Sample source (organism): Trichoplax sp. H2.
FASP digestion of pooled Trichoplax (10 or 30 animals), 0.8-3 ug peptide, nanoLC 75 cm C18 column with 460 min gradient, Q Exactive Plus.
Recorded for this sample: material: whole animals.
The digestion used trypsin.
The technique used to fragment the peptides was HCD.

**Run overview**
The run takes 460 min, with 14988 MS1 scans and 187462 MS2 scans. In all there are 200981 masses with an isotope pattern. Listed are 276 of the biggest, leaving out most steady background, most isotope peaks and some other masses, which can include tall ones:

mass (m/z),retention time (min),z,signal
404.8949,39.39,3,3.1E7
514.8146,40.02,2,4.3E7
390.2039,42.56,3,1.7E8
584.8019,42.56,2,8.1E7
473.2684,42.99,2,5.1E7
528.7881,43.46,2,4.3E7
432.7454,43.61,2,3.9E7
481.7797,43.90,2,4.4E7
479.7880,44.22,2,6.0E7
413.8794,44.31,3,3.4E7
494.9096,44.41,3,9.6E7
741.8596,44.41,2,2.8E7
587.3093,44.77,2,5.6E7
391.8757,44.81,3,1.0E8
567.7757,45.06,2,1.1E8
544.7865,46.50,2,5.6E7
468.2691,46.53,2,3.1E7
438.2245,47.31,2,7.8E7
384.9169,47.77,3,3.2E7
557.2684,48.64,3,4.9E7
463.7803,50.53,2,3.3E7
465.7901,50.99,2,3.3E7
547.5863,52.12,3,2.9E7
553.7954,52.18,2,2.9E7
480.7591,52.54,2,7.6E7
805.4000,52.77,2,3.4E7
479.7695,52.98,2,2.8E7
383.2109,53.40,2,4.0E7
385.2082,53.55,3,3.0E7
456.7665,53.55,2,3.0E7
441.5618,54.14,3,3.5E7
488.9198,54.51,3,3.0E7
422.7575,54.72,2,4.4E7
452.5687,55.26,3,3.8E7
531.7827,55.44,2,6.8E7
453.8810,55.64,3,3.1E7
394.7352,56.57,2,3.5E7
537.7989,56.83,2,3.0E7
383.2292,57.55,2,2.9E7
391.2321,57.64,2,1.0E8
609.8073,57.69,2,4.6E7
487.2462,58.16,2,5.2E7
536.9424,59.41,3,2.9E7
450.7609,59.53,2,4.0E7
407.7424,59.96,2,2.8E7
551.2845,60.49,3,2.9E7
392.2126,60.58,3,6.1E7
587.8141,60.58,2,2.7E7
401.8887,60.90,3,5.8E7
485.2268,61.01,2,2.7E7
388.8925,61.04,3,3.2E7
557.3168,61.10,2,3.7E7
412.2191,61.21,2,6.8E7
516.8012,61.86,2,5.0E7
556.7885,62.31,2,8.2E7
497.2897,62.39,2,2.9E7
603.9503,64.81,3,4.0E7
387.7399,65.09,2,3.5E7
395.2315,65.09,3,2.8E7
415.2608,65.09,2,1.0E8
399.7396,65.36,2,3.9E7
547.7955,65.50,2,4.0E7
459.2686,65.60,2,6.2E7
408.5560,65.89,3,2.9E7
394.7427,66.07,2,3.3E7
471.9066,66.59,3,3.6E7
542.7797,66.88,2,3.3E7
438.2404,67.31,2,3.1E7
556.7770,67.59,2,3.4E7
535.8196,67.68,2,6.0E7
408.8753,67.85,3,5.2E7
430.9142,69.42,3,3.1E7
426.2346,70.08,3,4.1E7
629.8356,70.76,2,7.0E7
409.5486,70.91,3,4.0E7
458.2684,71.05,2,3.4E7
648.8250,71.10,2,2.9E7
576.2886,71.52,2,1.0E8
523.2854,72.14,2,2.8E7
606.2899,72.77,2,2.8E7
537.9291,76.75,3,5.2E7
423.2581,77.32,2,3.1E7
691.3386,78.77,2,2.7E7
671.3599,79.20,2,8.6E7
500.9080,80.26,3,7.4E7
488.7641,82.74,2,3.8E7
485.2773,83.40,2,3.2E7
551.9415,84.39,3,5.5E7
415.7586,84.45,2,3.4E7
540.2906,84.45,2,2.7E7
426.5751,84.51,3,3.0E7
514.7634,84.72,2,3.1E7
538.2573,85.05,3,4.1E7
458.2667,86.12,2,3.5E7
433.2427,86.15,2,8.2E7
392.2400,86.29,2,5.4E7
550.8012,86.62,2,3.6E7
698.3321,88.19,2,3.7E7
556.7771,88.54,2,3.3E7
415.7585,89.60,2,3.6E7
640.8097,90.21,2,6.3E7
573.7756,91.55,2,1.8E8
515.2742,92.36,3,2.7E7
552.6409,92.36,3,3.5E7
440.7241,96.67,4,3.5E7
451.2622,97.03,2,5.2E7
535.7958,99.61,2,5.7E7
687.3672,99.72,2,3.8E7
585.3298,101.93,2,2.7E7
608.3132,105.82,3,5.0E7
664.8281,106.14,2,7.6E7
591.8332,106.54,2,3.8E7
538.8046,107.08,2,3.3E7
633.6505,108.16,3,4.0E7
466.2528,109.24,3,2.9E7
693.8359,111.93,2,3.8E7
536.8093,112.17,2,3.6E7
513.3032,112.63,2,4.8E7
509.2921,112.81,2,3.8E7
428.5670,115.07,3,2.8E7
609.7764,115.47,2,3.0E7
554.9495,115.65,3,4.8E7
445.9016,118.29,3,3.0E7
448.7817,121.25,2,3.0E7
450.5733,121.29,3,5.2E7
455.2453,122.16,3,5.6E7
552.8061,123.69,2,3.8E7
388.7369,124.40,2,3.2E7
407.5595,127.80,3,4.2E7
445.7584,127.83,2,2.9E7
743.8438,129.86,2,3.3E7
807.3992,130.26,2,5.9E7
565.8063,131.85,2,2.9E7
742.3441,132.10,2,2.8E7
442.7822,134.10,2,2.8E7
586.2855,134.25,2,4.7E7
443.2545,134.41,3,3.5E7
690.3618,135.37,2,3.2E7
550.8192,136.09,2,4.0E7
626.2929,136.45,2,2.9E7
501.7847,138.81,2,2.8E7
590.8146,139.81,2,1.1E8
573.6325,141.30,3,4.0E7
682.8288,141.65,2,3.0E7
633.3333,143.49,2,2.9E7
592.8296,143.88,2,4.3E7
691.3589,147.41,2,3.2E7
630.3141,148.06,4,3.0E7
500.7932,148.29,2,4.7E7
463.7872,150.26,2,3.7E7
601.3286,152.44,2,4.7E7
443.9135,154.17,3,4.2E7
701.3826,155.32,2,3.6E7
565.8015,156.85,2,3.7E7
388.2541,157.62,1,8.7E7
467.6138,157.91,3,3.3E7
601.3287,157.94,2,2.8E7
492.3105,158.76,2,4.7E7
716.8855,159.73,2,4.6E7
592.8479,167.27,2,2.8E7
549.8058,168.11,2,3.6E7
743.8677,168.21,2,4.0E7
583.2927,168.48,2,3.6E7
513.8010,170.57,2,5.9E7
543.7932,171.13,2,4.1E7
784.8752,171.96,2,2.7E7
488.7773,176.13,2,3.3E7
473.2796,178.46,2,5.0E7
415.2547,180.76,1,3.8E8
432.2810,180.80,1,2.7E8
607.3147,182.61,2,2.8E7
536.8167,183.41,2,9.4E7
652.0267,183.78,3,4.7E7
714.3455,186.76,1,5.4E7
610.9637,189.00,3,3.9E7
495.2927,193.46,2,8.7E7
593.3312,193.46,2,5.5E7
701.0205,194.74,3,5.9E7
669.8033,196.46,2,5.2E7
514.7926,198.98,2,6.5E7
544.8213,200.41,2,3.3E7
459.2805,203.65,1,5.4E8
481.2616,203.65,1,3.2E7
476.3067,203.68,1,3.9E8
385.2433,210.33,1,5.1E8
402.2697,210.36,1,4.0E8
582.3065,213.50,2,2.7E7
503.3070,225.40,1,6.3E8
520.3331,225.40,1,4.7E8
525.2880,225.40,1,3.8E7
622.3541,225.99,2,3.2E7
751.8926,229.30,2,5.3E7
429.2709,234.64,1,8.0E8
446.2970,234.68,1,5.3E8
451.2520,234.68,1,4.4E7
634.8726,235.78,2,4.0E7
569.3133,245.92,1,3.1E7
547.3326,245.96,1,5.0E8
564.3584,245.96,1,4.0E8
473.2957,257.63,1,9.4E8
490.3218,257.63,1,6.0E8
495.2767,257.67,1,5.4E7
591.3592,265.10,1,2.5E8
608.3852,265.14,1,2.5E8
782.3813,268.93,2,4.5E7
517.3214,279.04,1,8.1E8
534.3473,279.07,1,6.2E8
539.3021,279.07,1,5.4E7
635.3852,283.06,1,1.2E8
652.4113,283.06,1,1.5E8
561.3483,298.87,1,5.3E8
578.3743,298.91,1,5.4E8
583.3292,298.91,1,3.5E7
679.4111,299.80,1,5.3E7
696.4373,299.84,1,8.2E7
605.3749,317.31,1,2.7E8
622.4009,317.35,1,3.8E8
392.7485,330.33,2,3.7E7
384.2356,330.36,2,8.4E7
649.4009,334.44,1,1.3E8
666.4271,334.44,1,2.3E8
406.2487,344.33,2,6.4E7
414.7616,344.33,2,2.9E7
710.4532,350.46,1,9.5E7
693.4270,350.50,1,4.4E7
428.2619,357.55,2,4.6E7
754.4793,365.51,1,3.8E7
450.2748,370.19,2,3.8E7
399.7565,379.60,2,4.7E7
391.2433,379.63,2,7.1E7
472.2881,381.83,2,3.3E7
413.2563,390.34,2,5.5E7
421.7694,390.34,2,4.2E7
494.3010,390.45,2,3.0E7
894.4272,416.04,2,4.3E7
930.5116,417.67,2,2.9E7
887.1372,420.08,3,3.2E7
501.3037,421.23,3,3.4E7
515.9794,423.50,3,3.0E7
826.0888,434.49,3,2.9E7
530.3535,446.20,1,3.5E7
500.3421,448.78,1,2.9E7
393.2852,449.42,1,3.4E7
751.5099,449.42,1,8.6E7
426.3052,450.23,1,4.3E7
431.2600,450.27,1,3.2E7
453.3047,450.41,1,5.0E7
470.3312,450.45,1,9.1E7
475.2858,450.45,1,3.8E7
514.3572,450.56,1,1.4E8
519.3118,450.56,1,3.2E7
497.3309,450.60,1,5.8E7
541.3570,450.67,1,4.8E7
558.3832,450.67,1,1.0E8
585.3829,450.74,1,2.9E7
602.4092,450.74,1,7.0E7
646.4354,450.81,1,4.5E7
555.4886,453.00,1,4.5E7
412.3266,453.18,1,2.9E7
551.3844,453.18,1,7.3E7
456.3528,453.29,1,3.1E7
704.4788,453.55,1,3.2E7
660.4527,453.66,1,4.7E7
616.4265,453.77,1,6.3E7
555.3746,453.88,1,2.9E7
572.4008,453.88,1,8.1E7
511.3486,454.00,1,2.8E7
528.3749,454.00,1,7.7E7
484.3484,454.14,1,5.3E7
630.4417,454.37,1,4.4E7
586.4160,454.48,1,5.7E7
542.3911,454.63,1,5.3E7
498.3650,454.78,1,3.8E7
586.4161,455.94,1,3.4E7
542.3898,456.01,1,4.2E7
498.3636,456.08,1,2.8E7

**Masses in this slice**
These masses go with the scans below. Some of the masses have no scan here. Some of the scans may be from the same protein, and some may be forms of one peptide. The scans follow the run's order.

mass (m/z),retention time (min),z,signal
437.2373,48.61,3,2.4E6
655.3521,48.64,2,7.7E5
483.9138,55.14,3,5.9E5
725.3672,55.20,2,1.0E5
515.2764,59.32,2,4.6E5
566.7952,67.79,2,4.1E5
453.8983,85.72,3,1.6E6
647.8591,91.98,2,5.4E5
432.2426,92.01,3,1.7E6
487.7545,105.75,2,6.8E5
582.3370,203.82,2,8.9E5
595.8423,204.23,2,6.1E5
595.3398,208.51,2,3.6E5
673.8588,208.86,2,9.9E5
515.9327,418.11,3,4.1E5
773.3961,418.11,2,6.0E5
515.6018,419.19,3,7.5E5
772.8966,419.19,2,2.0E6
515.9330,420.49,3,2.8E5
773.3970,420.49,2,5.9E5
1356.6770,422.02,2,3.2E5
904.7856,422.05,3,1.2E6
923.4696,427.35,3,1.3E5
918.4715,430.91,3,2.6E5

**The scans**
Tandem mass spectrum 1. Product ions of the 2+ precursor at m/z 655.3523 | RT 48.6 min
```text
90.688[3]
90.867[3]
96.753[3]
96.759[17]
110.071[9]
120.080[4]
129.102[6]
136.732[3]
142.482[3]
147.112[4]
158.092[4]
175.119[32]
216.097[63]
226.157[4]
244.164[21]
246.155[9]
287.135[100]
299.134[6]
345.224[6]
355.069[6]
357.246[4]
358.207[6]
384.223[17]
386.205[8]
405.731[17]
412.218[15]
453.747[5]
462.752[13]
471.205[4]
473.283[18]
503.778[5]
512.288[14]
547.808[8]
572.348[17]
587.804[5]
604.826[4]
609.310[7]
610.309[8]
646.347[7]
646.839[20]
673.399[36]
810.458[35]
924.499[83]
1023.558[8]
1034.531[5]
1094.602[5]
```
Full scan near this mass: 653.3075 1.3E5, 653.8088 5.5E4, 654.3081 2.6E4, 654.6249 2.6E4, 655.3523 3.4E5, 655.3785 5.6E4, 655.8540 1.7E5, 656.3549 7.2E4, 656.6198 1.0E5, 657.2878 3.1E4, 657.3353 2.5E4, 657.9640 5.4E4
Best hit: TNAVNHTVQVAR
Certainty: firm
Protein: Cytochrome P450 (TRIADDRAFT_54379, B3RRV3, Trichoplax adhaerens)
Ion assignments: y1 +R at 175.12, y2 +A at 246.16, y3 +V at 345.22, y4 +Q at 473.28, y5 +V at 572.35, y6 +T at 673.40, y7 +H at 810.46, y7^2+ at 405.73, y8 +N at 924.50, y8^2+ at 462.75, y9 +V at 1023.56, y9^2+ at 512.29, y10 +A at 1094.60, y10^2+ at 547.81, y11^2+ +N at 604.83, b2 +TN at 216.10, b3 +A at 287.14, b4 +V at 386.21, y1-17 at 158.09, y8-18^2+ at 453.75, y9-17^2+ at 503.78, a4 at 358.21, p-18^2+ at 646.35, p-17^2+ at 646.84, imm H at 110.07

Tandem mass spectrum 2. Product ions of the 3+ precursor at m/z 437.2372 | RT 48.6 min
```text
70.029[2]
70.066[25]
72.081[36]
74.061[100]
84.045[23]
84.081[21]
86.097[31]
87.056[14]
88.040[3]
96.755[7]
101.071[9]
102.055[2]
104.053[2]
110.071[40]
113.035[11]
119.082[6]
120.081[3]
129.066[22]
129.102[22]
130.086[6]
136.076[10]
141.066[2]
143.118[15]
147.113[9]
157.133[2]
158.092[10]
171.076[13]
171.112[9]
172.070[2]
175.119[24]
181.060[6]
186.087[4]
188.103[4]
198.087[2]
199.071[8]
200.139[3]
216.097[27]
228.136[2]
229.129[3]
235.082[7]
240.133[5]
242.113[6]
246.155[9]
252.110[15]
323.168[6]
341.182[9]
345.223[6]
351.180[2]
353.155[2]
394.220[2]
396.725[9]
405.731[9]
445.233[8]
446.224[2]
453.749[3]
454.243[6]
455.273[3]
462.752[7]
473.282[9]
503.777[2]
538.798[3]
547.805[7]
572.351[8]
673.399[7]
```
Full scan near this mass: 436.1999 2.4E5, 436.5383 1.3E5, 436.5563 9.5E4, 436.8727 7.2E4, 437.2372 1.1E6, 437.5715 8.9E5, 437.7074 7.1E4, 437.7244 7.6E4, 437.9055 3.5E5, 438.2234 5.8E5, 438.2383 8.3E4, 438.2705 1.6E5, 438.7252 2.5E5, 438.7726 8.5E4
The same neutral mass as scan 1, in a different charge state and at about the same time. The peaks in common include that scan's y2, y3, y4, y5, y6, y7^2+, y8^2+ and y10^2+.
Best hit: TNAVNHTVQVAR
Certainty: firm
Protein: Cytochrome P450 (TRIADDRAFT_54379, B3RRV3, Trichoplax adhaerens)
Ion assignments: y1 +R at 175.12, y2 +A at 246.16, y3 +V at 345.22, y4 +Q at 473.28, y5 +V at 572.35, y6 +T at 673.40, y7^2+ +H at 405.73, y8^2+ +N at 462.75, y10^2+ +AV at 547.81, b2 +TN at 216.10, y1-17 at 158.09, y2-17 at 229.13, y4-18 at 455.27, y7-18^2+ at 396.73, y8-18^2+ at 453.75, y8-17^2+ at 454.24, y9-17^2+ at 503.78, y10-18^2+ at 538.80, b2-18 at 198.09, b2-17 at 199.07, a1 at 74.06, a2 at 188.10, int. AV-28 at 143.12, int. AV at 171.11, int. NA at 186.09, int. NH at 252.11, int. VNH at 351.18, int. NHT at 353.16, imm V at 72.08, imm Q-17 at 84.05, imm N at 87.06, imm Q at 101.07, imm H at 110.07

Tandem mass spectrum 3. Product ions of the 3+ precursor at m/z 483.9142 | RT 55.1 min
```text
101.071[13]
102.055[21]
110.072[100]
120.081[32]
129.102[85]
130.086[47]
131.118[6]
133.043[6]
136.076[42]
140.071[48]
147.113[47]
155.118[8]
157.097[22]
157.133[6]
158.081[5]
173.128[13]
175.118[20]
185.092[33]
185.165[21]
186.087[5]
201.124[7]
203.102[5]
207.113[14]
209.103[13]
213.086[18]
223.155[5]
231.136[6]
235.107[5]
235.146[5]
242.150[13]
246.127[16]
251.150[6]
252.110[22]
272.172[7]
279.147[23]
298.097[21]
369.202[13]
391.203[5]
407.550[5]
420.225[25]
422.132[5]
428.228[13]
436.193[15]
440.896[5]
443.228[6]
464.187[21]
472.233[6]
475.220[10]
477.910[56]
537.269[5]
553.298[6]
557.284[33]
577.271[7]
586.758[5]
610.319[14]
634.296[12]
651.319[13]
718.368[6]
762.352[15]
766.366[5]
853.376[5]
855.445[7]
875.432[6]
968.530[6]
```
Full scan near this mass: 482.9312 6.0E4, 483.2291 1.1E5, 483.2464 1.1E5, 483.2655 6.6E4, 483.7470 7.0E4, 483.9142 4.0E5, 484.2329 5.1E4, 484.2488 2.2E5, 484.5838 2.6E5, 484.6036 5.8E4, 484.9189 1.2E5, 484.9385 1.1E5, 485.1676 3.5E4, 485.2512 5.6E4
Best hit: ETGGHLGQIHC(cam)IK
Certainty: firm
Protein: Cytochrome P450 (TRIADDRAFT_54379, B3RRV3, Trichoplax adhaerens)
Ion assignments: y1 +K at 147.11, y3 +C(cam)I at 420.23, y4 +H at 557.28, y4^2+ at 279.15, y7 +GQI at 855.45, y7^2+ at 428.23, y8 +L at 968.53, y9^2+ +H at 553.30, y11^2+ +GG at 610.32, y12^3+ +T at 440.90, y1-18 at 129.10, y1-17 at 130.09, y6-17^2+ at 391.20, b2-18 at 213.09, b5-18 at 464.19, b6-18 at 577.27, b7-18 at 634.30, b8-18 at 762.35, b9-18 at 875.43, b11-18^2+ at 586.76, a1 at 102.06, a2 at 203.10, p-18^3+ at 477.91, int. GQ at 186.09, int. HL-28 at 223.16, int. QI at 242.15, int. HL at 251.15, int. GGH at 252.11, int. HC(cam) at 298.10, imm Q at 101.07, imm H at 110.07, imm C(cam) at 133.04

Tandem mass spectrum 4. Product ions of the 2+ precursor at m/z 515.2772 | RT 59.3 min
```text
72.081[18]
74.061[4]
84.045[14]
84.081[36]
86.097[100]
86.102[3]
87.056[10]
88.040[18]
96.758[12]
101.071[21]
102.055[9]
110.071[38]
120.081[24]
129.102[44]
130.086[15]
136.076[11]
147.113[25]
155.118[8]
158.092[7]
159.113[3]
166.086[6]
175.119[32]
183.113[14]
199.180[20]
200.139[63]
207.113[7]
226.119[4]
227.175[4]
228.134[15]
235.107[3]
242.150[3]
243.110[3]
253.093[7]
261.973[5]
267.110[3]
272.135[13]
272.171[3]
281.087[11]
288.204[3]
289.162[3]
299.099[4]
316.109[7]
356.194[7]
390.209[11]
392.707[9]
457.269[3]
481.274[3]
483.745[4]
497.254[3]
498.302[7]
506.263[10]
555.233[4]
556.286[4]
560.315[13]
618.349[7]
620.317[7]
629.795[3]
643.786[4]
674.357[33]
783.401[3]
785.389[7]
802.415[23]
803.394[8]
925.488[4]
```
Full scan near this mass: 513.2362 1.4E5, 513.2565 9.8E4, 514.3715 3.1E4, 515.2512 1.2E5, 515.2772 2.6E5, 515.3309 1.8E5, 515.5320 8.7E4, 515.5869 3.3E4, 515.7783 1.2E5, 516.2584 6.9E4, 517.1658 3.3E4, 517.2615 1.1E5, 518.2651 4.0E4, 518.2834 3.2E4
Best hit: NLQNGLTNR
Certainty: firm
Protein: Cytochrome P450 (TRIADDRAFT_54379, B3RRV3, Trichoplax adhaerens)
Ion assignments: y1 +R at 175.12, y2 +N at 289.16, y3 +T at 390.21, y5 +GL at 560.32, y6 +N at 674.36, y7 +Q at 802.42, b2 +NL at 228.13, b3 +Q at 356.19, y1-17 at 158.09, y2-17 at 272.14, y7-17 at 785.39, y7-18^2+ at 392.71, a1 at 87.06, a2 at 200.14, int. LQ at 242.15, int. QN at 243.11, imm T at 74.06, imm Q-17 at 84.05, imm L/I at 86.10, imm Q at 101.07

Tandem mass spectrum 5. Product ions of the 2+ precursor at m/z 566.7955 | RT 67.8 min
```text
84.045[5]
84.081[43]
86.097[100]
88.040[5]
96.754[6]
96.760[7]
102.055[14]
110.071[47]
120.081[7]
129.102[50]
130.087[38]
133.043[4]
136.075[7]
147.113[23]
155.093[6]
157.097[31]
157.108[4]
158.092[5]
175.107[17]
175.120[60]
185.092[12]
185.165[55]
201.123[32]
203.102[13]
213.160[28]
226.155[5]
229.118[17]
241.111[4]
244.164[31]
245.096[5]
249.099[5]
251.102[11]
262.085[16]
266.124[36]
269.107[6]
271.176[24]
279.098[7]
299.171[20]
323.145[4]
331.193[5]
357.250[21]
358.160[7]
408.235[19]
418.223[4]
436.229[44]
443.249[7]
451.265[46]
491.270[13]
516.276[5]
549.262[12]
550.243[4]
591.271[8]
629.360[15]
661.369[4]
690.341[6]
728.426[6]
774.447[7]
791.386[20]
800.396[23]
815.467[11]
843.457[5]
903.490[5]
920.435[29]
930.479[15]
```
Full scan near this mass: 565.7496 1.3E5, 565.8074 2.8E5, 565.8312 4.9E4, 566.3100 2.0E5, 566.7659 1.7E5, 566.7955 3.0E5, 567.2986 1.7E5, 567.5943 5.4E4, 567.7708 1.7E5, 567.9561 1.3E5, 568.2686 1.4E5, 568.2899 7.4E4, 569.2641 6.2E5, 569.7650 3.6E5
Best hit: TTDSVINASPK
Certainty: firm
Protein: EH domain-containing protein (TRIADDRAFT_53124, B3RND4, Trichoplax adhaerens)
Ion assignments: y1 +K at 147.11, y2 +P at 244.16, y3 +S at 331.19, y5 +NA at 516.28, y6 +I at 629.36, y7 +V at 728.43, y8 +S at 815.47, y8^2+ at 408.24, y9 +D at 930.48, b2 +TT at 203.10, y1-18 at 129.10, y1-17 at 130.09, y2-18 at 226.16, b2-18 at 185.09, a2 at 175.11, int. INA at 299.17, imm K-17 at 84.08, imm L/I at 86.10, imm D at 88.04

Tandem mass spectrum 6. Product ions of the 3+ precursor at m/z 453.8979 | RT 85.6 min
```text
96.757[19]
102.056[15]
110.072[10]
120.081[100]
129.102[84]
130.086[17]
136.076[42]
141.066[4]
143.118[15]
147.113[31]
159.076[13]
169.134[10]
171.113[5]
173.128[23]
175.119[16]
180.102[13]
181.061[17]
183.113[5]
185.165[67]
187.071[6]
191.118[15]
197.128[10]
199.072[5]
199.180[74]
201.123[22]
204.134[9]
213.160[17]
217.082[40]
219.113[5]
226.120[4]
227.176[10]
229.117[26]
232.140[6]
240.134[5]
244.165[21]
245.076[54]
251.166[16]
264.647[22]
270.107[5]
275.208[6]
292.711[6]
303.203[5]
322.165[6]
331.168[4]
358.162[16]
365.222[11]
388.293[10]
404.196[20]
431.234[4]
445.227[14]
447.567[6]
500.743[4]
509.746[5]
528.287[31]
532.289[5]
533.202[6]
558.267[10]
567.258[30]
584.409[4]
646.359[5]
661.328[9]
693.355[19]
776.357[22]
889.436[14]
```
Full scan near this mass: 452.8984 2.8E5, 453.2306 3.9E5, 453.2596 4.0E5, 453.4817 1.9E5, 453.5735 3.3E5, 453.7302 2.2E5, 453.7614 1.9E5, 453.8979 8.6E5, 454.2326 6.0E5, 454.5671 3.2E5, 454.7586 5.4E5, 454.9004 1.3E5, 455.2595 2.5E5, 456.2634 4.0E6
Best hit: LIDEIDEKC(cam)PK
Certainty: fair
Other possibilities: LLDEIDEKC(cam)PK, speculative
Protein: Cytochrome P450 (TRIADDRAFT_54379, B3RRV3, Trichoplax adhaerens)
Ion assignments, taking the likeliest candidate: y1 +K at 147.11, y2 +P at 244.17, y3 +C(cam) at 404.20, y4 +K at 532.29, y5 +E at 661.33, y5^2+ at 331.17, y6 +D at 776.36, y7 +I at 889.44, y7^2+ at 445.23, y8^2+ +E at 509.75, y9^2+ +D at 567.26, b2 +LI at 227.18, y1-18 at 129.10, y1-17 at 130.09, y5-18^2+ at 322.17, y8-18^2+ at 500.74, a2 at 199.18, int. IDE at 358.16, int. DEKC(cam) at 533.20, imm E at 102.06

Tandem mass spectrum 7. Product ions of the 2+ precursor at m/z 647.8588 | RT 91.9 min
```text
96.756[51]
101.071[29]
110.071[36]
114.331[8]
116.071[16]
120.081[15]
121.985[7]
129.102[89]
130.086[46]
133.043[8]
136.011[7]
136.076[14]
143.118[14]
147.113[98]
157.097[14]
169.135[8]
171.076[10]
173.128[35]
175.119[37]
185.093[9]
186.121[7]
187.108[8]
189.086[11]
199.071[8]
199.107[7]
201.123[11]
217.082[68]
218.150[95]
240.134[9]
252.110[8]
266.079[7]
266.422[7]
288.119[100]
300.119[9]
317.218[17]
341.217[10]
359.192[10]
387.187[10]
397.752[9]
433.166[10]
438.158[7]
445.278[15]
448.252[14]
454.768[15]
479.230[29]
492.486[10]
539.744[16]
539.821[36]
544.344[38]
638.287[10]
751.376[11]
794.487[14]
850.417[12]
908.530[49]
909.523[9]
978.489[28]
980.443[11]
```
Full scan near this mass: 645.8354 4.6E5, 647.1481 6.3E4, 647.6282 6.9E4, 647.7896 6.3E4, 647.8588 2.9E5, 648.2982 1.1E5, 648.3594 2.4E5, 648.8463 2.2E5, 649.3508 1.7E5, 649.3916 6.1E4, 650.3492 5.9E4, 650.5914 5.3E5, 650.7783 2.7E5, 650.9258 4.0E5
Best hit: TDAVNHIVQVAK
Certainty: firm
Protein: a variant or close relative of Cytochrome P450 (TRIADDRAFT_54379, B3RRV3, Trichoplax adhaerens)
Ion assignments: y1 +K at 147.11, y2 +A at 218.15, y3 +V at 317.22, y4 +Q at 445.28, y5 +V at 544.34, y7 +HI at 794.49, y8 +N at 908.53, y8^2+ at 454.77, y10^2+ +AV at 539.82, b2 +TD at 217.08, b3 +A at 288.12, b4 +V at 387.19, b6 +NH at 638.29, b7 +I at 751.38, y1-18 at 129.10, y1-17 at 130.09, y2-17 at 201.12, b2-18 at 199.07, a2 at 189.09, a4 at 359.19, int. NH at 252.11, int. IVQ at 341.22, imm Q at 101.07, imm H at 110.07

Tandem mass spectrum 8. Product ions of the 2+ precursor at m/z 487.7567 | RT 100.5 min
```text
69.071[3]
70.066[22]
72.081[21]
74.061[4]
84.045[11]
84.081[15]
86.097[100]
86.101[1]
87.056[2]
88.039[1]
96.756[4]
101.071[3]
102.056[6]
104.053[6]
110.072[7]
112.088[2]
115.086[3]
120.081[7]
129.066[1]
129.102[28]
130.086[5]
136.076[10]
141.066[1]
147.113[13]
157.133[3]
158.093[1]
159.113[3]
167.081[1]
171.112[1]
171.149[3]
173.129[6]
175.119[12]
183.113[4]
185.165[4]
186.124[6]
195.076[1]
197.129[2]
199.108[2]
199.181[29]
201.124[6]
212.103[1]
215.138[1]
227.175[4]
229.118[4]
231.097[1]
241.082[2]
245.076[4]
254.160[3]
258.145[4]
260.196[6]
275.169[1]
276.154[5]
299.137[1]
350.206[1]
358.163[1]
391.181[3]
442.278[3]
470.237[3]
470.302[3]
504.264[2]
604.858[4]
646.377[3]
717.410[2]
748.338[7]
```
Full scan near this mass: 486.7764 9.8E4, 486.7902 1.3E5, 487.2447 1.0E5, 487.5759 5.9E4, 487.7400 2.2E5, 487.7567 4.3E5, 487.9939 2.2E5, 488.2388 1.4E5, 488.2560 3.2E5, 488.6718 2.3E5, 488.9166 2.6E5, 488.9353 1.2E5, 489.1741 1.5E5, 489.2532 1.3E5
Best hit: LIDEIDEK
Certainty: fair
Other possibilities: LLDEIDEK, speculative
Protein: Cytochrome P450 (TRIADDRAFT_54379, B3RRV3, Trichoplax adhaerens)
Ion assignments, taking the likeliest candidate: y1 +K at 147.11, y2 +E at 276.15, y3 +D at 391.18, y4 +I at 504.26, y6 +DE at 748.34, b2 +LI at 227.18, y1-18 at 129.10, y1-17 at 130.09, y2-18 at 258.15, a2 at 199.18, int. IDE at 358.16, imm E-18 at 84.05, imm K-17 at 84.08, imm L/I at 86.10, imm D at 88.04, imm E at 102.06

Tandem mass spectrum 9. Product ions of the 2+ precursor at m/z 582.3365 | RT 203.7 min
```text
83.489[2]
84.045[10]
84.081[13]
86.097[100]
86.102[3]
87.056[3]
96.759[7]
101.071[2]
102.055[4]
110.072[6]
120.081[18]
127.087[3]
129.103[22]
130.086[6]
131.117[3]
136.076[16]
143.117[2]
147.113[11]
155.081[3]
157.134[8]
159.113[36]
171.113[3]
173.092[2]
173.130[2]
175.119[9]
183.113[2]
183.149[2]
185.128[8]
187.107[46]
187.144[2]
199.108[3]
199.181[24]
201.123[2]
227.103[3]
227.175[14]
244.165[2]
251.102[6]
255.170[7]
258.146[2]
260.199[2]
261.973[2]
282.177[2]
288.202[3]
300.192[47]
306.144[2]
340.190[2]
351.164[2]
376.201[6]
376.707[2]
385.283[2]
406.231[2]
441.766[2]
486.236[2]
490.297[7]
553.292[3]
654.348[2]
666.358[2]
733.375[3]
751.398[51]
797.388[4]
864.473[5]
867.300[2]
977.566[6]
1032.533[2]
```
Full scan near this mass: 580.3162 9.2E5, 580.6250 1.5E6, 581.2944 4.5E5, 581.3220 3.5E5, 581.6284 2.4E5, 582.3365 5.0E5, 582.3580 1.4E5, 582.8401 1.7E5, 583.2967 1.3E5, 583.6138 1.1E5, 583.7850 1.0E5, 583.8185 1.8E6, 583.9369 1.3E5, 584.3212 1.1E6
Best hit: SVLIPTFSATK
Certainty: firm
Protein: a variant or close relative of Cytochrome P450 (TRIADDRAFT_54379, B3RRV3, Trichoplax adhaerens)
Ion assignments: y1 +K at 147.11, y4 +SAT at 406.23, y5 +F at 553.29, y6 +T at 654.35, y7 +P at 751.40, y7^2+ at 376.20, y8 +I at 864.47, y9 +L at 977.57, b2 +SV at 187.11, b3 +L at 300.19, y1-18 at 129.10, y1-17 at 130.09, b3-18 at 282.18, a2 at 159.11, int. AT-18 at 155.08, int. PT-28 at 171.11, int. AT at 173.09, int. PT at 199.11, int. LI-28 at 199.18, int. LI at 227.18, int. FSA at 306.14, imm K-17 at 84.08, imm L/I at 86.10, imm F at 120.08

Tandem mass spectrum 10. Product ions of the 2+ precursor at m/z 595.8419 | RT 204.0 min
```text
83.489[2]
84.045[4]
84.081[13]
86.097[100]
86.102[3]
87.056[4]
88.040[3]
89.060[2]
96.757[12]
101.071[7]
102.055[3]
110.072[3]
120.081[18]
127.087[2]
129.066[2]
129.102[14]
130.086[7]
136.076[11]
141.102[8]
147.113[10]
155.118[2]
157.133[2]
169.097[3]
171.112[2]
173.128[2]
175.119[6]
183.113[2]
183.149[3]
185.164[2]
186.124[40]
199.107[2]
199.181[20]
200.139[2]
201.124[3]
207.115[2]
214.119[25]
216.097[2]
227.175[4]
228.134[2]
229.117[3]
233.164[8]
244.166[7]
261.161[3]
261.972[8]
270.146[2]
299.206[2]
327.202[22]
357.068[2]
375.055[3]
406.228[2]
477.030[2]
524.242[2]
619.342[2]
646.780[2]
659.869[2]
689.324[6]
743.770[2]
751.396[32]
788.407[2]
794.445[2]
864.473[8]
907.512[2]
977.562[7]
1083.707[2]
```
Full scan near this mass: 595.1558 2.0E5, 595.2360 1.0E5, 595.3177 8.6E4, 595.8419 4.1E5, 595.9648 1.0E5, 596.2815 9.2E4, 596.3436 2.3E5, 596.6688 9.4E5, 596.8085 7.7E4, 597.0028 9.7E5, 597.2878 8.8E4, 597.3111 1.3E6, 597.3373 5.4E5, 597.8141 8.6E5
Best hit: NVLIPTFSATK
Certainty: firm
Protein: Cytochrome P450 (TRIADDRAFT_54379, B3RRV3, Trichoplax adhaerens)
Ion assignments: y1 +K at 147.11, y4 +SAT at 406.23, y7 +PTF at 751.40, y8 +I at 864.47, y9 +L at 977.56, b2 +NV at 214.12, b3 +L at 327.20, y1-18 at 129.10, y1-17 at 130.09, a1 at 87.06, a2 at 186.12, a3 at 299.21, int. PT-28 at 171.11, int. PT at 199.11, int. LI-28 at 199.18, int. LI at 227.18, imm K-17 at 84.08, imm L/I at 86.10, imm F at 120.08

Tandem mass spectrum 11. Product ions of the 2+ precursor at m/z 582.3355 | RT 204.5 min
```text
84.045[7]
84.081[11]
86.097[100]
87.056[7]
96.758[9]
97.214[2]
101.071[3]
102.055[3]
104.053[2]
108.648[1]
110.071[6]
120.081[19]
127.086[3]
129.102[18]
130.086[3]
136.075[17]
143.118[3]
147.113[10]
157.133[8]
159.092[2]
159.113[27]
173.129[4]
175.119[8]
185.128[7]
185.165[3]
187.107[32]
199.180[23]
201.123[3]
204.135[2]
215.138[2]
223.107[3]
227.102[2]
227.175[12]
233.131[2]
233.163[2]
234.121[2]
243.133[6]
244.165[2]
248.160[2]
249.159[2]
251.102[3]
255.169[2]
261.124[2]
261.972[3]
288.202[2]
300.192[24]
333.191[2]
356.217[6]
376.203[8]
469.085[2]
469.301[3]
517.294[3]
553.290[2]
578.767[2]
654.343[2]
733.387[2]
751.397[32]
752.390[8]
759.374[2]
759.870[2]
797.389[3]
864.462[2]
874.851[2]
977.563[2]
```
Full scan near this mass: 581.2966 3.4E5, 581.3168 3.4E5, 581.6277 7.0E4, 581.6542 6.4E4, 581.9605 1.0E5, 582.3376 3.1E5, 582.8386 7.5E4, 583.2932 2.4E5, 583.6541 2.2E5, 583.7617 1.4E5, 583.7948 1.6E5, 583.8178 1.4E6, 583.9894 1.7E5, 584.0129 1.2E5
Same precursor as scan 9. The peaks in common include scan 9's b2, b3, y1, y5, y6, y7, y7^2+ and y9.
Best hit: SVLIPTFSATK
Certainty: firm
Protein: a variant or close relative of Cytochrome P450 (TRIADDRAFT_54379, B3RRV3, Trichoplax adhaerens)
Ion assignments: y1 +K at 147.11, y2 +T at 248.16, y5 +FSA at 553.29, y6 +T at 654.34, y7 +P at 751.40, y7^2+ at 376.20, y9 +LI at 977.56, b2 +SV at 187.11, b3 +L at 300.19, y1-18 at 129.10, y1-17 at 130.09, y7-18 at 733.39, a2 at 159.11, int. LI-28 at 199.18, int. LI at 227.18, imm K-17 at 84.08, imm L/I at 86.10, imm F at 120.08

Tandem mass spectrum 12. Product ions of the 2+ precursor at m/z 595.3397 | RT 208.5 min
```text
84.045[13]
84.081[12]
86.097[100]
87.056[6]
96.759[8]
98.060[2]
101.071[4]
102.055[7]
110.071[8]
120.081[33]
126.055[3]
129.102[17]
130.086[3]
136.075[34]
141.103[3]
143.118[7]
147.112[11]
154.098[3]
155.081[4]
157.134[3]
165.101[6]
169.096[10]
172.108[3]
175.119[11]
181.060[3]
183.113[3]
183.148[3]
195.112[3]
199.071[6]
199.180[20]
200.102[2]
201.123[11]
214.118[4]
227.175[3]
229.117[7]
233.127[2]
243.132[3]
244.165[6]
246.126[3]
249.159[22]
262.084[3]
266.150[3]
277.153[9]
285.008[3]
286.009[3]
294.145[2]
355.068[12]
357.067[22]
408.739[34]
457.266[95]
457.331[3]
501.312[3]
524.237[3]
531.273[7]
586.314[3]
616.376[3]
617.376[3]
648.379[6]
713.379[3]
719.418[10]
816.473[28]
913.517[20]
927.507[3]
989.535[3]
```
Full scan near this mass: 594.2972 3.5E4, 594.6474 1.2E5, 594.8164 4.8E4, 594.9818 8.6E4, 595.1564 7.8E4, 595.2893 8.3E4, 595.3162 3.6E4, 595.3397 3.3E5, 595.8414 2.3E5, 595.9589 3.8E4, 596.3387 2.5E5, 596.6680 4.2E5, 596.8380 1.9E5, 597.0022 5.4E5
Best hit: IYPPAFIVNR
Certainty: firm
Protein: a variant or close relative of Cytochrome P450 (TRIADDRAFT_54379, B3RRV3, Trichoplax adhaerens)
Ion assignments: y1 +R at 175.12, y4 +IVN at 501.31, y5 +F at 648.38, y6 +A at 719.42, y7 +P at 816.47, y7^2+ at 408.74, y8 +P at 913.52, y8^2+ at 457.27, b2 +IY at 277.15, a2 at 249.16, int. PA-28 at 141.10, int. PA at 169.10, int. PP at 195.11, int. VN at 214.12, int. PPA at 266.15, imm L/I at 86.10, imm N at 87.06, imm F at 120.08, imm Y at 136.08

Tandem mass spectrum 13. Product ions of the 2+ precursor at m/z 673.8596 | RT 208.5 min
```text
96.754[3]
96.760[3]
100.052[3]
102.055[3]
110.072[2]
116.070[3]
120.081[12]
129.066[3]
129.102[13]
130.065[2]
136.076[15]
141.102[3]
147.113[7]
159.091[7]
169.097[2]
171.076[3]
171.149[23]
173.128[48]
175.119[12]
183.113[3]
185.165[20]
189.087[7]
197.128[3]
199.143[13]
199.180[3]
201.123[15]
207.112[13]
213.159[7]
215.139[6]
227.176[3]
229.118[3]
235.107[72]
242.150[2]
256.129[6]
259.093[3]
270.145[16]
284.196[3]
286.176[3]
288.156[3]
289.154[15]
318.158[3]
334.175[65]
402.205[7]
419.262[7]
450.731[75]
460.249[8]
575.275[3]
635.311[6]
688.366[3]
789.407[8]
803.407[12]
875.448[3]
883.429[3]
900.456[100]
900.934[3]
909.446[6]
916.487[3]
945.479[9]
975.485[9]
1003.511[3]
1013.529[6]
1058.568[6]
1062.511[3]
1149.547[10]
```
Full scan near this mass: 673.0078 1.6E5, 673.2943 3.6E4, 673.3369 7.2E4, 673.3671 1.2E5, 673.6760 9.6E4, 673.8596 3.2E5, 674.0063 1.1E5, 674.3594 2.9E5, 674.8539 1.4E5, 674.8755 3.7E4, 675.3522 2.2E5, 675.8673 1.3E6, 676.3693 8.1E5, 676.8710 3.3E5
Best hit: YAVIPPAPEFSR
Certainty: firm
Protein: Cytochrome P450 (TRIADDRAFT_54379, B3RRV3, Trichoplax adhaerens)
Ion assignments: y1 +R at 175.12, y5 at 635.31, y7 +PA at 803.41, y7^2+ at 402.21, y8 +P at 900.46, y8^2+ at 450.73, b2 +YA at 235.11, b3 +V at 334.18, y8-17 at 883.43, a2 at 207.11, int. PA-28 at 141.10, int. PA at 169.10, int. VI-28 at 185.17, int. VI at 213.16, int. AVI at 284.20, imm E at 102.06, imm F at 120.08, imm Y at 136.08

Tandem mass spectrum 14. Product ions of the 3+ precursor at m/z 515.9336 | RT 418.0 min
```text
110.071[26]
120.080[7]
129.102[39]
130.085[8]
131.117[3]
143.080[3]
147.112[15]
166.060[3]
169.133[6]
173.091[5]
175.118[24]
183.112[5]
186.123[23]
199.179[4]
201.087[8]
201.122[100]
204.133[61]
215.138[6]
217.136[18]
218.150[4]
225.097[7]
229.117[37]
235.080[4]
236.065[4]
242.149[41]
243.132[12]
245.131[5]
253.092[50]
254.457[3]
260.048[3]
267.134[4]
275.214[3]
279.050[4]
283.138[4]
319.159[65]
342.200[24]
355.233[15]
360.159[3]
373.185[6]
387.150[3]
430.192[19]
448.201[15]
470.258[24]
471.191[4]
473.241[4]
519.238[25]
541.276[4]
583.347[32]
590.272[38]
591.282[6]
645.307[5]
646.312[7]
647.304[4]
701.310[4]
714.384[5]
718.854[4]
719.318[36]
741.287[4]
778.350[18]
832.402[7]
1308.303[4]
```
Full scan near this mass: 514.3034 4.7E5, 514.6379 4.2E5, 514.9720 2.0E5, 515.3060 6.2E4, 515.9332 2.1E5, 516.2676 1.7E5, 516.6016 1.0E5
Best hit: DLLQLMIEAAEN(deam)GK
Certainty: firm
Protein: Cytochrome P450 (TRIADDRAFT_54379, B3RRV3, Trichoplax adhaerens)
Ion assignments: y1 +K at 147.11, y2 +G at 204.13, y3 +N(deam) at 319.16, y4 +E at 448.20, y5 +A at 519.24, y6 +A at 590.27, y7 +E at 719.32, y7^2+ at 360.16, y8 +I at 832.40, b2 +DL at 229.12, b3 +L at 342.20, b4 +Q at 470.26, b5 +L at 583.35, b6 +M at 714.38, y1-18 at 129.10, y1-17 at 130.09, y2-18 at 186.12, y4-18 at 430.19, y7-18 at 701.31, a2 at 201.12, int. AA at 143.08, int. EA-28 at 173.09, int. EA at 201.09, int. IE-28 at 215.14, int. LM-28 at 217.14, int. LQ at 242.15, int. IE at 243.13, int. LM at 245.13, int. LLQ at 355.23, int. AAEN(deam) at 387.15

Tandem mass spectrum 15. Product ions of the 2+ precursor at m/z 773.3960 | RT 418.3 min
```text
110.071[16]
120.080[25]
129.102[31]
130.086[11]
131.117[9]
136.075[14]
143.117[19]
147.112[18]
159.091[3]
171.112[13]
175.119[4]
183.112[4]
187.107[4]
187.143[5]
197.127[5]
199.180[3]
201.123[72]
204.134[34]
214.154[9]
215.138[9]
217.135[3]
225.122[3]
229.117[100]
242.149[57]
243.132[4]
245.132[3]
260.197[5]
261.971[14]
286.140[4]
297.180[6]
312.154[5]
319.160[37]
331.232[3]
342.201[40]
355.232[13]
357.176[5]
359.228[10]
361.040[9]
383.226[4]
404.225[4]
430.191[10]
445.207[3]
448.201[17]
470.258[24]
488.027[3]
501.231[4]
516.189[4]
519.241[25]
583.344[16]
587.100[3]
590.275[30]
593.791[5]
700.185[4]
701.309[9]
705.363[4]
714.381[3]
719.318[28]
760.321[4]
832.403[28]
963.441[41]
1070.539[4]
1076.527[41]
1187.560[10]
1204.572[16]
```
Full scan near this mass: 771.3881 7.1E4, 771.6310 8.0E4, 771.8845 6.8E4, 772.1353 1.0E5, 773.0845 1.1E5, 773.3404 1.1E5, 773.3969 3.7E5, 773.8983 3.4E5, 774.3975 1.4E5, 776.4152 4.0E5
Same neutral mass as scan 14, in a different charge state and at about the same time. The peaks in common include scan 14's y1, y2, y3, y4, y5, y6, y7 and y8.
Best hit: DLLQLMIEAAEN(deam)GK
Certainty: firm
Protein: Cytochrome P450 (TRIADDRAFT_54379, B3RRV3, Trichoplax adhaerens)
Ion assignments: y1 +K at 147.11, y2 +G at 204.13, y3 +N(deam) at 319.16, y4 +E at 448.20, y5 +A at 519.24, y6 +A at 590.28, y7 +E at 719.32, y8 +I at 832.40, y9 +M at 963.44, y10 +L at 1076.53, y11 +Q at 1204.57, b2 +DL at 229.12, b3 +L at 342.20, b4 +Q at 470.26, b5 +L at 583.34, b6 +M at 714.38, y1-18 at 129.10, y1-17 at 130.09, y2-17 at 187.11, y4-18 at 430.19, y5-18 at 501.23, y7-18 at 701.31, y11-17 at 1187.56, y11-18^2+ at 593.79, a2 at 201.12, int. LQ-28 at 214.15, int. IE-28 at 215.14, int. LM-28 at 217.14, int. IE-18 at 225.12, int. LQ at 242.15, int. IE at 243.13, int. LM at 245.13, int. LLQ at 355.23, int. MIEA at 445.21

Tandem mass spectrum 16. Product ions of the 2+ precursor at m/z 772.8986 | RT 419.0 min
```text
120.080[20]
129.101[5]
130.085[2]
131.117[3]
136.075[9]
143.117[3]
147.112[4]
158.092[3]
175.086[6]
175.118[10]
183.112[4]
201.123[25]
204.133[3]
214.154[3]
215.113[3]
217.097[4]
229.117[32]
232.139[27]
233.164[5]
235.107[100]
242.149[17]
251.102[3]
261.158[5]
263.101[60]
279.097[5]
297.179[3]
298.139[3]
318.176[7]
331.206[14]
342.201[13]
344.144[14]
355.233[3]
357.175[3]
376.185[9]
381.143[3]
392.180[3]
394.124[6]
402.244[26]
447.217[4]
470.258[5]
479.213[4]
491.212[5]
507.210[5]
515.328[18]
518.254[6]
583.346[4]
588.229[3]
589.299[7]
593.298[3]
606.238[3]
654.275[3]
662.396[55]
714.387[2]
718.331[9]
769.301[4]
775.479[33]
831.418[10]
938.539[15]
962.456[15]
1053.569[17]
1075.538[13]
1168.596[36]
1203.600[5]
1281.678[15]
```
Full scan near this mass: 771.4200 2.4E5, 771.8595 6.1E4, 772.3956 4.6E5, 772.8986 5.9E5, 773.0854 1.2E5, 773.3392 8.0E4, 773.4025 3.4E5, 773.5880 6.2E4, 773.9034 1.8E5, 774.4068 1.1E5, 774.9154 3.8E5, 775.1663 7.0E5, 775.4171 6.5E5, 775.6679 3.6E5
Compared with scan 15, the neutral mass is about 0.99 Da lighter. Shared peaks include that scan's b2, b3, b4, b5, b6, y1 and y2. Shifted by that mass: that scan's y4 to 447.22, y5 to 518.25, y7 to 718.33, y8 to 831.42, y9 to 962.46.
Best hit: DLLQLMIEAAENGK
Certainty: good
Protein: Cytochrome P450 (TRIADDRAFT_54379, B3RRV3, Trichoplax adhaerens)
Ion assignments: y1 +K at 147.11, y2 +G at 204.13, y3 +N at 318.18, y4 +E at 447.22, y5 +A at 518.25, y6 +A at 589.30, y7 +E at 718.33, y8 +I at 831.42, y9 +M at 962.46, y10 +L at 1075.54, y11 +Q at 1203.60, b2 +DL at 229.12, b3 +L at 342.20, b4 +Q at 470.26, b5 +L at 583.35, b6 +M at 714.39, y1-18 at 129.10, y1-17 at 130.09, y11-18^2+ at 593.30, a2 at 201.12, int. LLQ at 355.23
Likely co-fragmented peptide: DFLDDYIFLAVGR (2+), giving y1 at 175.12, y2 at 232.14, b2 at 263.10, y3 at 331.21, b3 at 376.19, y4 at 402.24, b4 at 491.21, y5 at 515.33, b5 at 606.24, y6 at 662.40, b6 at 769.30, y7 at 775.48, y8 at 938.54, y9 at 1053.57, y10 at 1168.60, y11 at 1281.68

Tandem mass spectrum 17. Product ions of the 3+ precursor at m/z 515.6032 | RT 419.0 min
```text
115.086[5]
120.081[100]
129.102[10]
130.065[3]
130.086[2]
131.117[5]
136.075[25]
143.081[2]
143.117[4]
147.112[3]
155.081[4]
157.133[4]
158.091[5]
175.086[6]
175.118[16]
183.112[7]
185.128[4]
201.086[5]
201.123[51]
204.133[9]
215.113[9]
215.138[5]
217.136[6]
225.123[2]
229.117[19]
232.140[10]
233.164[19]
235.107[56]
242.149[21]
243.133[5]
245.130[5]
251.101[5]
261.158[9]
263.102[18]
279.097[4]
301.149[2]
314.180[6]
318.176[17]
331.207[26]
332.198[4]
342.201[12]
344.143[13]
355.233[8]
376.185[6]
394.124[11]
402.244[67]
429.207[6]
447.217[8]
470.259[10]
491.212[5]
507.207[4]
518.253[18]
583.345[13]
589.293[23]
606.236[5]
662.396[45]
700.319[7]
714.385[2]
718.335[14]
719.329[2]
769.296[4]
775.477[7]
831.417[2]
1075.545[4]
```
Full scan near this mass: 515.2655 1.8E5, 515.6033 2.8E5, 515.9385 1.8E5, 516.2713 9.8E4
The same neutral mass as scan 16, at another charge and at about the same time. Recurring here: scan 16's y2, y3, y4, y5, y6, y7, y8 and y10.
Best hit: DLLQLMIEAAENGK
Certainty: firm
Protein: Cytochrome P450 (TRIADDRAFT_54379, B3RRV3, Trichoplax adhaerens)
Ion assignments: y1 +K at 147.11, y2 +G at 204.13, y3 +N at 318.18, y4 +E at 447.22, y5 +A at 518.25, y6 +A at 589.29, y7 +E at 718.34, y8 +I at 831.42, y10 +LM at 1075.55, b2 +DL at 229.12, b3 +L at 342.20, b4 +Q at 470.26, b5 +L at 583.35, b6 +M at 714.39, y1-18 at 129.10, y1-17 at 130.09, y3-17 at 301.15, y4-18 at 429.21, y7-18 at 700.32, a2 at 201.12, int. LLQ at 355.23

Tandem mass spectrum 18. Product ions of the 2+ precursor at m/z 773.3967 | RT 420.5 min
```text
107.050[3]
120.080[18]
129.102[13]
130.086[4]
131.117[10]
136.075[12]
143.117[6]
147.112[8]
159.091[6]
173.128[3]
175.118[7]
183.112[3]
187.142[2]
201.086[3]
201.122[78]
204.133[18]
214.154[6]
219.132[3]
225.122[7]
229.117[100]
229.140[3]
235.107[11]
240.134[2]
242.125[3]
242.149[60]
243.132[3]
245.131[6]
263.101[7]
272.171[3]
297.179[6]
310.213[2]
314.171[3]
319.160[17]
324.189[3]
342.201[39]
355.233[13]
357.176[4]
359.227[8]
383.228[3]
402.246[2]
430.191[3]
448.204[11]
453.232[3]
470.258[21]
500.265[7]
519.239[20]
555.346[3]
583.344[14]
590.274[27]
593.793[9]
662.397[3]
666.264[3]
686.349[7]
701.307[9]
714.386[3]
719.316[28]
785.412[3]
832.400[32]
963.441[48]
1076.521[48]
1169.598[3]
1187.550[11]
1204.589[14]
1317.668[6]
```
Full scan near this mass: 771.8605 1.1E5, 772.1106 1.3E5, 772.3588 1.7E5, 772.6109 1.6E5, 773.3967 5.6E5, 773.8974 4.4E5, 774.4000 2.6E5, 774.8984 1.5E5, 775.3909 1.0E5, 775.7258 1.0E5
The same neutral mass as scan 14, in a different charge state, but 3 min later. Recurring here: scan 14's y1, y2, y3, y4, y5, y6, y7 and y8.
Best hit: DLLQLMIEAAEN(deam)GK
Certainty: firm
Protein: Cytochrome P450 (TRIADDRAFT_54379, B3RRV3, Trichoplax adhaerens)
Ion assignments: y1 +K at 147.11, y2 +G at 204.13, y3 +N(deam) at 319.16, y4 +E at 448.20, y5 +A at 519.24, y6 +A at 590.27, y7 +E at 719.32, y8 +I at 832.40, y9 +M at 963.44, y10 +L at 1076.52, y11 +Q at 1204.59, y12 +L at 1317.67, b2 +DL at 229.12, b3 +L at 342.20, b4 +Q at 470.26, b5 +L at 583.34, b6 +M at 714.39, y1-18 at 129.10, y1-17 at 130.09, y4-18 at 430.19, y7-18 at 701.31, y11-17 at 1187.55, y11-18^2+ at 593.79, b3-18 at 324.19, b4-17 at 453.23, a2 at 201.12, a5 at 555.35, int. EA at 201.09, int. LQ-28 at 214.15, int. IE-18 at 225.12, int. LQ at 242.15, int. IE at 243.13, int. LM at 245.13, int. IEA at 314.17, int. LLQ at 355.23

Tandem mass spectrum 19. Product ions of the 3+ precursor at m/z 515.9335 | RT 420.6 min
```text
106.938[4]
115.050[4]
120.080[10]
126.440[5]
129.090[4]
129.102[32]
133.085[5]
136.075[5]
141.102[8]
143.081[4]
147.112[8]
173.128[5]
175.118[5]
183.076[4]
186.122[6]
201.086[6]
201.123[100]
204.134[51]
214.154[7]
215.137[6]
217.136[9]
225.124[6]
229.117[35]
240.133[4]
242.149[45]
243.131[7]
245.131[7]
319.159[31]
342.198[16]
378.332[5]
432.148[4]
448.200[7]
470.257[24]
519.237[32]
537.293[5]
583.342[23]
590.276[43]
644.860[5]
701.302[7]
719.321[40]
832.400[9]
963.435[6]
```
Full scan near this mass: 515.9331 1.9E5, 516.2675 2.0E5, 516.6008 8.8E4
The same neutral mass as scan 18, in a different charge state and at about the same time. Recurring here: scan 18's y2, y3, y4, y5, y6, y7, y8 and y9.
Best hit: DLLQLMIEAAEN(deam)GK
Certainty: firm
Protein: Cytochrome P450 (TRIADDRAFT_54379, B3RRV3, Trichoplax adhaerens)
Ion assignments: y1 +K at 147.11, y2 +G at 204.13, y3 +N(deam) at 319.16, y4 +E at 448.20, y5 +A at 519.24, y6 +A at 590.28, y7 +E at 719.32, y8 +I at 832.40, y9 +M at 963.44, b2 +DL at 229.12, b3 +L at 342.20, b4 +Q at 470.26, b5 +L at 583.34, y1-18 at 129.10, y2-18 at 186.12, y7-18 at 701.30, a2 at 201.12, int. AA at 143.08, int. EA-18 at 183.08, int. EA at 201.09, int. LQ-28 at 214.15, int. IE-28 at 215.14, int. LM-28 at 217.14, int. IE-18 at 225.12, int. LQ at 242.15, int. IE at 243.13, int. LM at 245.13

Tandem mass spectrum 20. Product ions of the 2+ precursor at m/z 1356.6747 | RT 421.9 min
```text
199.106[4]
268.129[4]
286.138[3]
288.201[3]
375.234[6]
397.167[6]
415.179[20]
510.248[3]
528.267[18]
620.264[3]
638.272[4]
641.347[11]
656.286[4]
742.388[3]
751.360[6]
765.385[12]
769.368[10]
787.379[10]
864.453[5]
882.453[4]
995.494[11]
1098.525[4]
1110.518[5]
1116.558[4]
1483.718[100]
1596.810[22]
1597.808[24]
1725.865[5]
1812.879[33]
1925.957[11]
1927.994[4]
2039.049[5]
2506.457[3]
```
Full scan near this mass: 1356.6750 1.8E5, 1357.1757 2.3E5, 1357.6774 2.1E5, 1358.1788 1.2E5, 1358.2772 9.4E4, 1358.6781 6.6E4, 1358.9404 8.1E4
Best hit: GTTPTSEIISELPYLDMVFNESLR
Certainty: firm
Protein: a variant or close relative of Cytochrome P450 (TRIADDRAFT_54379, B3RRV3, Trichoplax adhaerens)
Ion assignments: y2 +LR at 288.20, y3 +S at 375.23, y6 +FNE at 765.39, y7 +V at 864.45, y8 +M at 995.49, y9 +D at 1110.52, y12 +PYL at 1483.72, y13 +L at 1596.81, y15 +SE at 1812.88, y16 +I at 1925.96, y17 +I at 2039.05, b8 at 787.38, b7-18 at 656.29, b8-18 at 769.37, b9-18 at 882.45, b11-18 at 1098.53, int. TP at 199.11, int. PTS-18 at 268.13, int. PTS at 286.14, int. PTSE at 415.18, int. PTSEI at 528.27, int. PTSEII at 641.35, y13 M+1 at 1597.81

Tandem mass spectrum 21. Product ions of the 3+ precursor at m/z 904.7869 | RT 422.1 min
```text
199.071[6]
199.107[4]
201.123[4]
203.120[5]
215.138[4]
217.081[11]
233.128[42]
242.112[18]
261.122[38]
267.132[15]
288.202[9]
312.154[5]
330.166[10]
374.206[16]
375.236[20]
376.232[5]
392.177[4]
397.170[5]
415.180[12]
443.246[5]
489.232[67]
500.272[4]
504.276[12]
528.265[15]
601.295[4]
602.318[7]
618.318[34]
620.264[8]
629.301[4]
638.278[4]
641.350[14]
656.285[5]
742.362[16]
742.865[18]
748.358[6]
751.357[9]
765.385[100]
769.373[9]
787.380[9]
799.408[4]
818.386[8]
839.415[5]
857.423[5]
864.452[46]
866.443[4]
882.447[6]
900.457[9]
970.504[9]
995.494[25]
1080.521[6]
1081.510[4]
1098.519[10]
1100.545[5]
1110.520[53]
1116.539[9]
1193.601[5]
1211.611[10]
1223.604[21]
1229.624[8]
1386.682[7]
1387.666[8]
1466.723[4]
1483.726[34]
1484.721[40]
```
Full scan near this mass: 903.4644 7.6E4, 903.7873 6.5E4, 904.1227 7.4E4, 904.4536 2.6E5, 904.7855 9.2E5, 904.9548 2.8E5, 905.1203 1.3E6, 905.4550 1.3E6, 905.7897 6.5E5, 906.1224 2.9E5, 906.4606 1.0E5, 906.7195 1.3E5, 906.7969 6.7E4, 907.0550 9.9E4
The same neutral mass as scan 20, in a different charge state and at about the same time. The peaks in common include scan 20's b8, y2, y3, y6, y7, y8, y9 and y12.
Best hit: GTTPTSEIISELPYLDMVFNESLR
Certainty: firm
Protein: a variant or close relative of Cytochrome P450 (TRIADDRAFT_54379, B3RRV3, Trichoplax adhaerens)
Ion assignments: y2 +LR at 288.20, y3 +S at 375.24, y4 +E at 504.28, y5 +N at 618.32, y6 +F at 765.39, y7 +V at 864.45, y8 +M at 995.49, y9 +D at 1110.52, y10 +L at 1223.60, y12 +PY at 1483.73, y12^2+ at 742.36, b8 at 787.38, b9 +I at 900.46, b11 +SE at 1116.54, b12 +L at 1229.62, y5-17 at 601.30, y6-17 at 748.36, b3-18 at 242.11, b7-18 at 656.29, b8-18 at 769.37, b9-18 at 882.45, b11-18 at 1098.52, b12-18 at 1211.61, int. SE-18 at 199.07, int. TP at 199.11, int. IS at 201.12, int. SE at 217.08, int. PY-28 at 233.13, int. PY at 261.12, int. SEI-18 at 312.15, int. SEI at 330.17, int. LPY at 374.21, int. PTSE at 415.18, int. SEII at 443.25, int. PYLD at 489.23, int. PTSEI at 528.27, int. PTSEII at 641.35, y12^2+ M+1 at 742.87, y12 M+1 at 1484.72

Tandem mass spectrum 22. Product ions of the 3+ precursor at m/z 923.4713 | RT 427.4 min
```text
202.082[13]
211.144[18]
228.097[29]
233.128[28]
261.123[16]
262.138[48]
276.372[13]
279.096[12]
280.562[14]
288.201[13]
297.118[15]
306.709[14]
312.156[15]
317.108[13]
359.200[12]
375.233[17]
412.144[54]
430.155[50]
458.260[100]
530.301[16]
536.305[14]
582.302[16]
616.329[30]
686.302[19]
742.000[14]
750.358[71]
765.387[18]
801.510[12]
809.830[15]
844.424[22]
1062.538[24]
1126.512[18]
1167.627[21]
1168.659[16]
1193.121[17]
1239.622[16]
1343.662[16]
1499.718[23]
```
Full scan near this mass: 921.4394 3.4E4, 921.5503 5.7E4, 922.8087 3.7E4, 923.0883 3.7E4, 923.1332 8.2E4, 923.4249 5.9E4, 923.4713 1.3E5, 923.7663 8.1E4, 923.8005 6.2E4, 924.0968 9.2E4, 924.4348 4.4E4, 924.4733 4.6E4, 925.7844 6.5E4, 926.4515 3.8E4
Best hit: GTNPTIELLSELPYLDM(ox)VFNESLR isolated at M+1
Certainty: good
Protein: Cytochrome P450 (TRIADDRAFT_54379, B3RRV3, Trichoplax adhaerens)
Ion assignments: y2 +LR at 288.20, y3 +S at 375.23, y6 +FNE at 765.39, y9 +DM(ox)V at 1126.51, y12 +PYL at 1499.72, y12^2+ at 750.36, y21-17^2+ at 1239.62

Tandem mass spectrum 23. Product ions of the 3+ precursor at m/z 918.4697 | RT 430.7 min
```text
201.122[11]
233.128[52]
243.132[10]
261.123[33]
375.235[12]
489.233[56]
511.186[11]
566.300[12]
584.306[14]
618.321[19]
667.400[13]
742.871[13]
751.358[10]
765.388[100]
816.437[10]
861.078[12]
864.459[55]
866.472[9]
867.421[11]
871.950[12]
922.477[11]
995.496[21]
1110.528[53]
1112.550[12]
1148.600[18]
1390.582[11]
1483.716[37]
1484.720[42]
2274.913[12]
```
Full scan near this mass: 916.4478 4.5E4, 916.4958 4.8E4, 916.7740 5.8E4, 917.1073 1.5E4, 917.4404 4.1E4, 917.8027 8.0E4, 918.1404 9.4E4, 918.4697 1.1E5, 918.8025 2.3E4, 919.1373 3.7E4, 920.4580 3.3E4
Best hit: GTNPTIELLSELPYLDMVFNESLR isolated at M+2
Certainty: good
Protein: Cytochrome P450 (TRIADDRAFT_54379, B3RRV3, Trichoplax adhaerens)
Ion assignments: y3 +SLR at 375.24, y5 +NE at 618.32, y6 +F at 765.39, y7 +V at 864.46, y8 +M at 995.50, y9 +D at 1110.53, y12 +PYL at 1483.72, b6 at 584.31, b6-18 at 566.30, b9-17 at 922.48, int. LS at 201.12, int. PY-28 at 233.13, int. IE at 243.13, int. PY at 261.12, int. PYLD at 489.23, int. PTIELL at 667.40, y12 M+1 at 1484.72

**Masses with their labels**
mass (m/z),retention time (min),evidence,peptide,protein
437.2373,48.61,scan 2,TNAVNHTVQVAR,Cytochrome P450 (B3RRV3)
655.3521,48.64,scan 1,TNAVNHTVQVAR,Cytochrome P450 (B3RRV3)
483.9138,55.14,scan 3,ETGGHLGQIHC(cam)IK,Cytochrome P450 (B3RRV3)
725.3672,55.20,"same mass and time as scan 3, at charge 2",ETGGHLGQIHC(cam)IK,Cytochrome P450 (B3RRV3)
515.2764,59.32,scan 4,NLQNGLTNR,Cytochrome P450 (B3RRV3)
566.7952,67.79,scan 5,TTDSVINASPK,EH domain-containing protein (B3RND4)
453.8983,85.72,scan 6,LIDEIDEKC(cam)PK (I or L uncertain),Cytochrome P450 (B3RRV3)
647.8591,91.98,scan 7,TDAVNHIVQVAK,a variant or close relative of Cytochrome P450 (B3RRV3)
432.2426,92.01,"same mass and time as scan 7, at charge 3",TDAVNHIVQVAK,a variant or close relative of Cytochrome P450 (B3RRV3)
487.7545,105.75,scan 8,LIDEIDEK (I or L uncertain),Cytochrome P450 (B3RRV3)
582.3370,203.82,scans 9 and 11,SVLIPTFSATK,a variant or close relative of Cytochrome P450 (B3RRV3)
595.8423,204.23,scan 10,NVLIPTFSATK,Cytochrome P450 (B3RRV3)
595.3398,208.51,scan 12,IYPPAFIVNR,a variant or close relative of Cytochrome P450 (B3RRV3)
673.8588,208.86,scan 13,YAVIPPAPEFSR,Cytochrome P450 (B3RRV3)
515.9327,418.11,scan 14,DLLQLMIEAAEN(deam)GK,Cytochrome P450 (B3RRV3)
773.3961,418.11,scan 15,DLLQLMIEAAEN(deam)GK,Cytochrome P450 (B3RRV3)
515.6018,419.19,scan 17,DLLQLMIEAAENGK,Cytochrome P450 (B3RRV3)
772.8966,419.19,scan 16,DLLQLMIEAAENGK,Cytochrome P450 (B3RRV3)
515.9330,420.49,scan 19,DLLQLMIEAAEN(deam)GK,Cytochrome P450 (B3RRV3)
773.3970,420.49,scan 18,DLLQLMIEAAEN(deam)GK,Cytochrome P450 (B3RRV3)
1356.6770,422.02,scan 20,GTTPTSEIISELPYLDMVFNESLR,a variant or close relative of Cytochrome P450 (B3RRV3)
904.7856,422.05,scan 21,GTTPTSEIISELPYLDMVFNESLR,a variant or close relative of Cytochrome P450 (B3RRV3)
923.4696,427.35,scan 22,GTNPTIELLSELPYLDM(ox)VFNESLR isolated at M+1,Cytochrome P450 (B3RRV3)
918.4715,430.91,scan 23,GTNPTIELLSELPYLDMVFNESLR isolated at M+2,Cytochrome P450 (B3RRV3)

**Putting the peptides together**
- Scans 1, 2, 3, 4, 6, 7, 8, 9, 10, 11, 12, 13, 14, 15, 16, 17, 18, 19, 20, 21, 22 and 23: 13 peptides of Cytochrome P450 (TRIADDRAFT_54379, B3RRV3, Trichoplax adhaerens) or of its close relatives.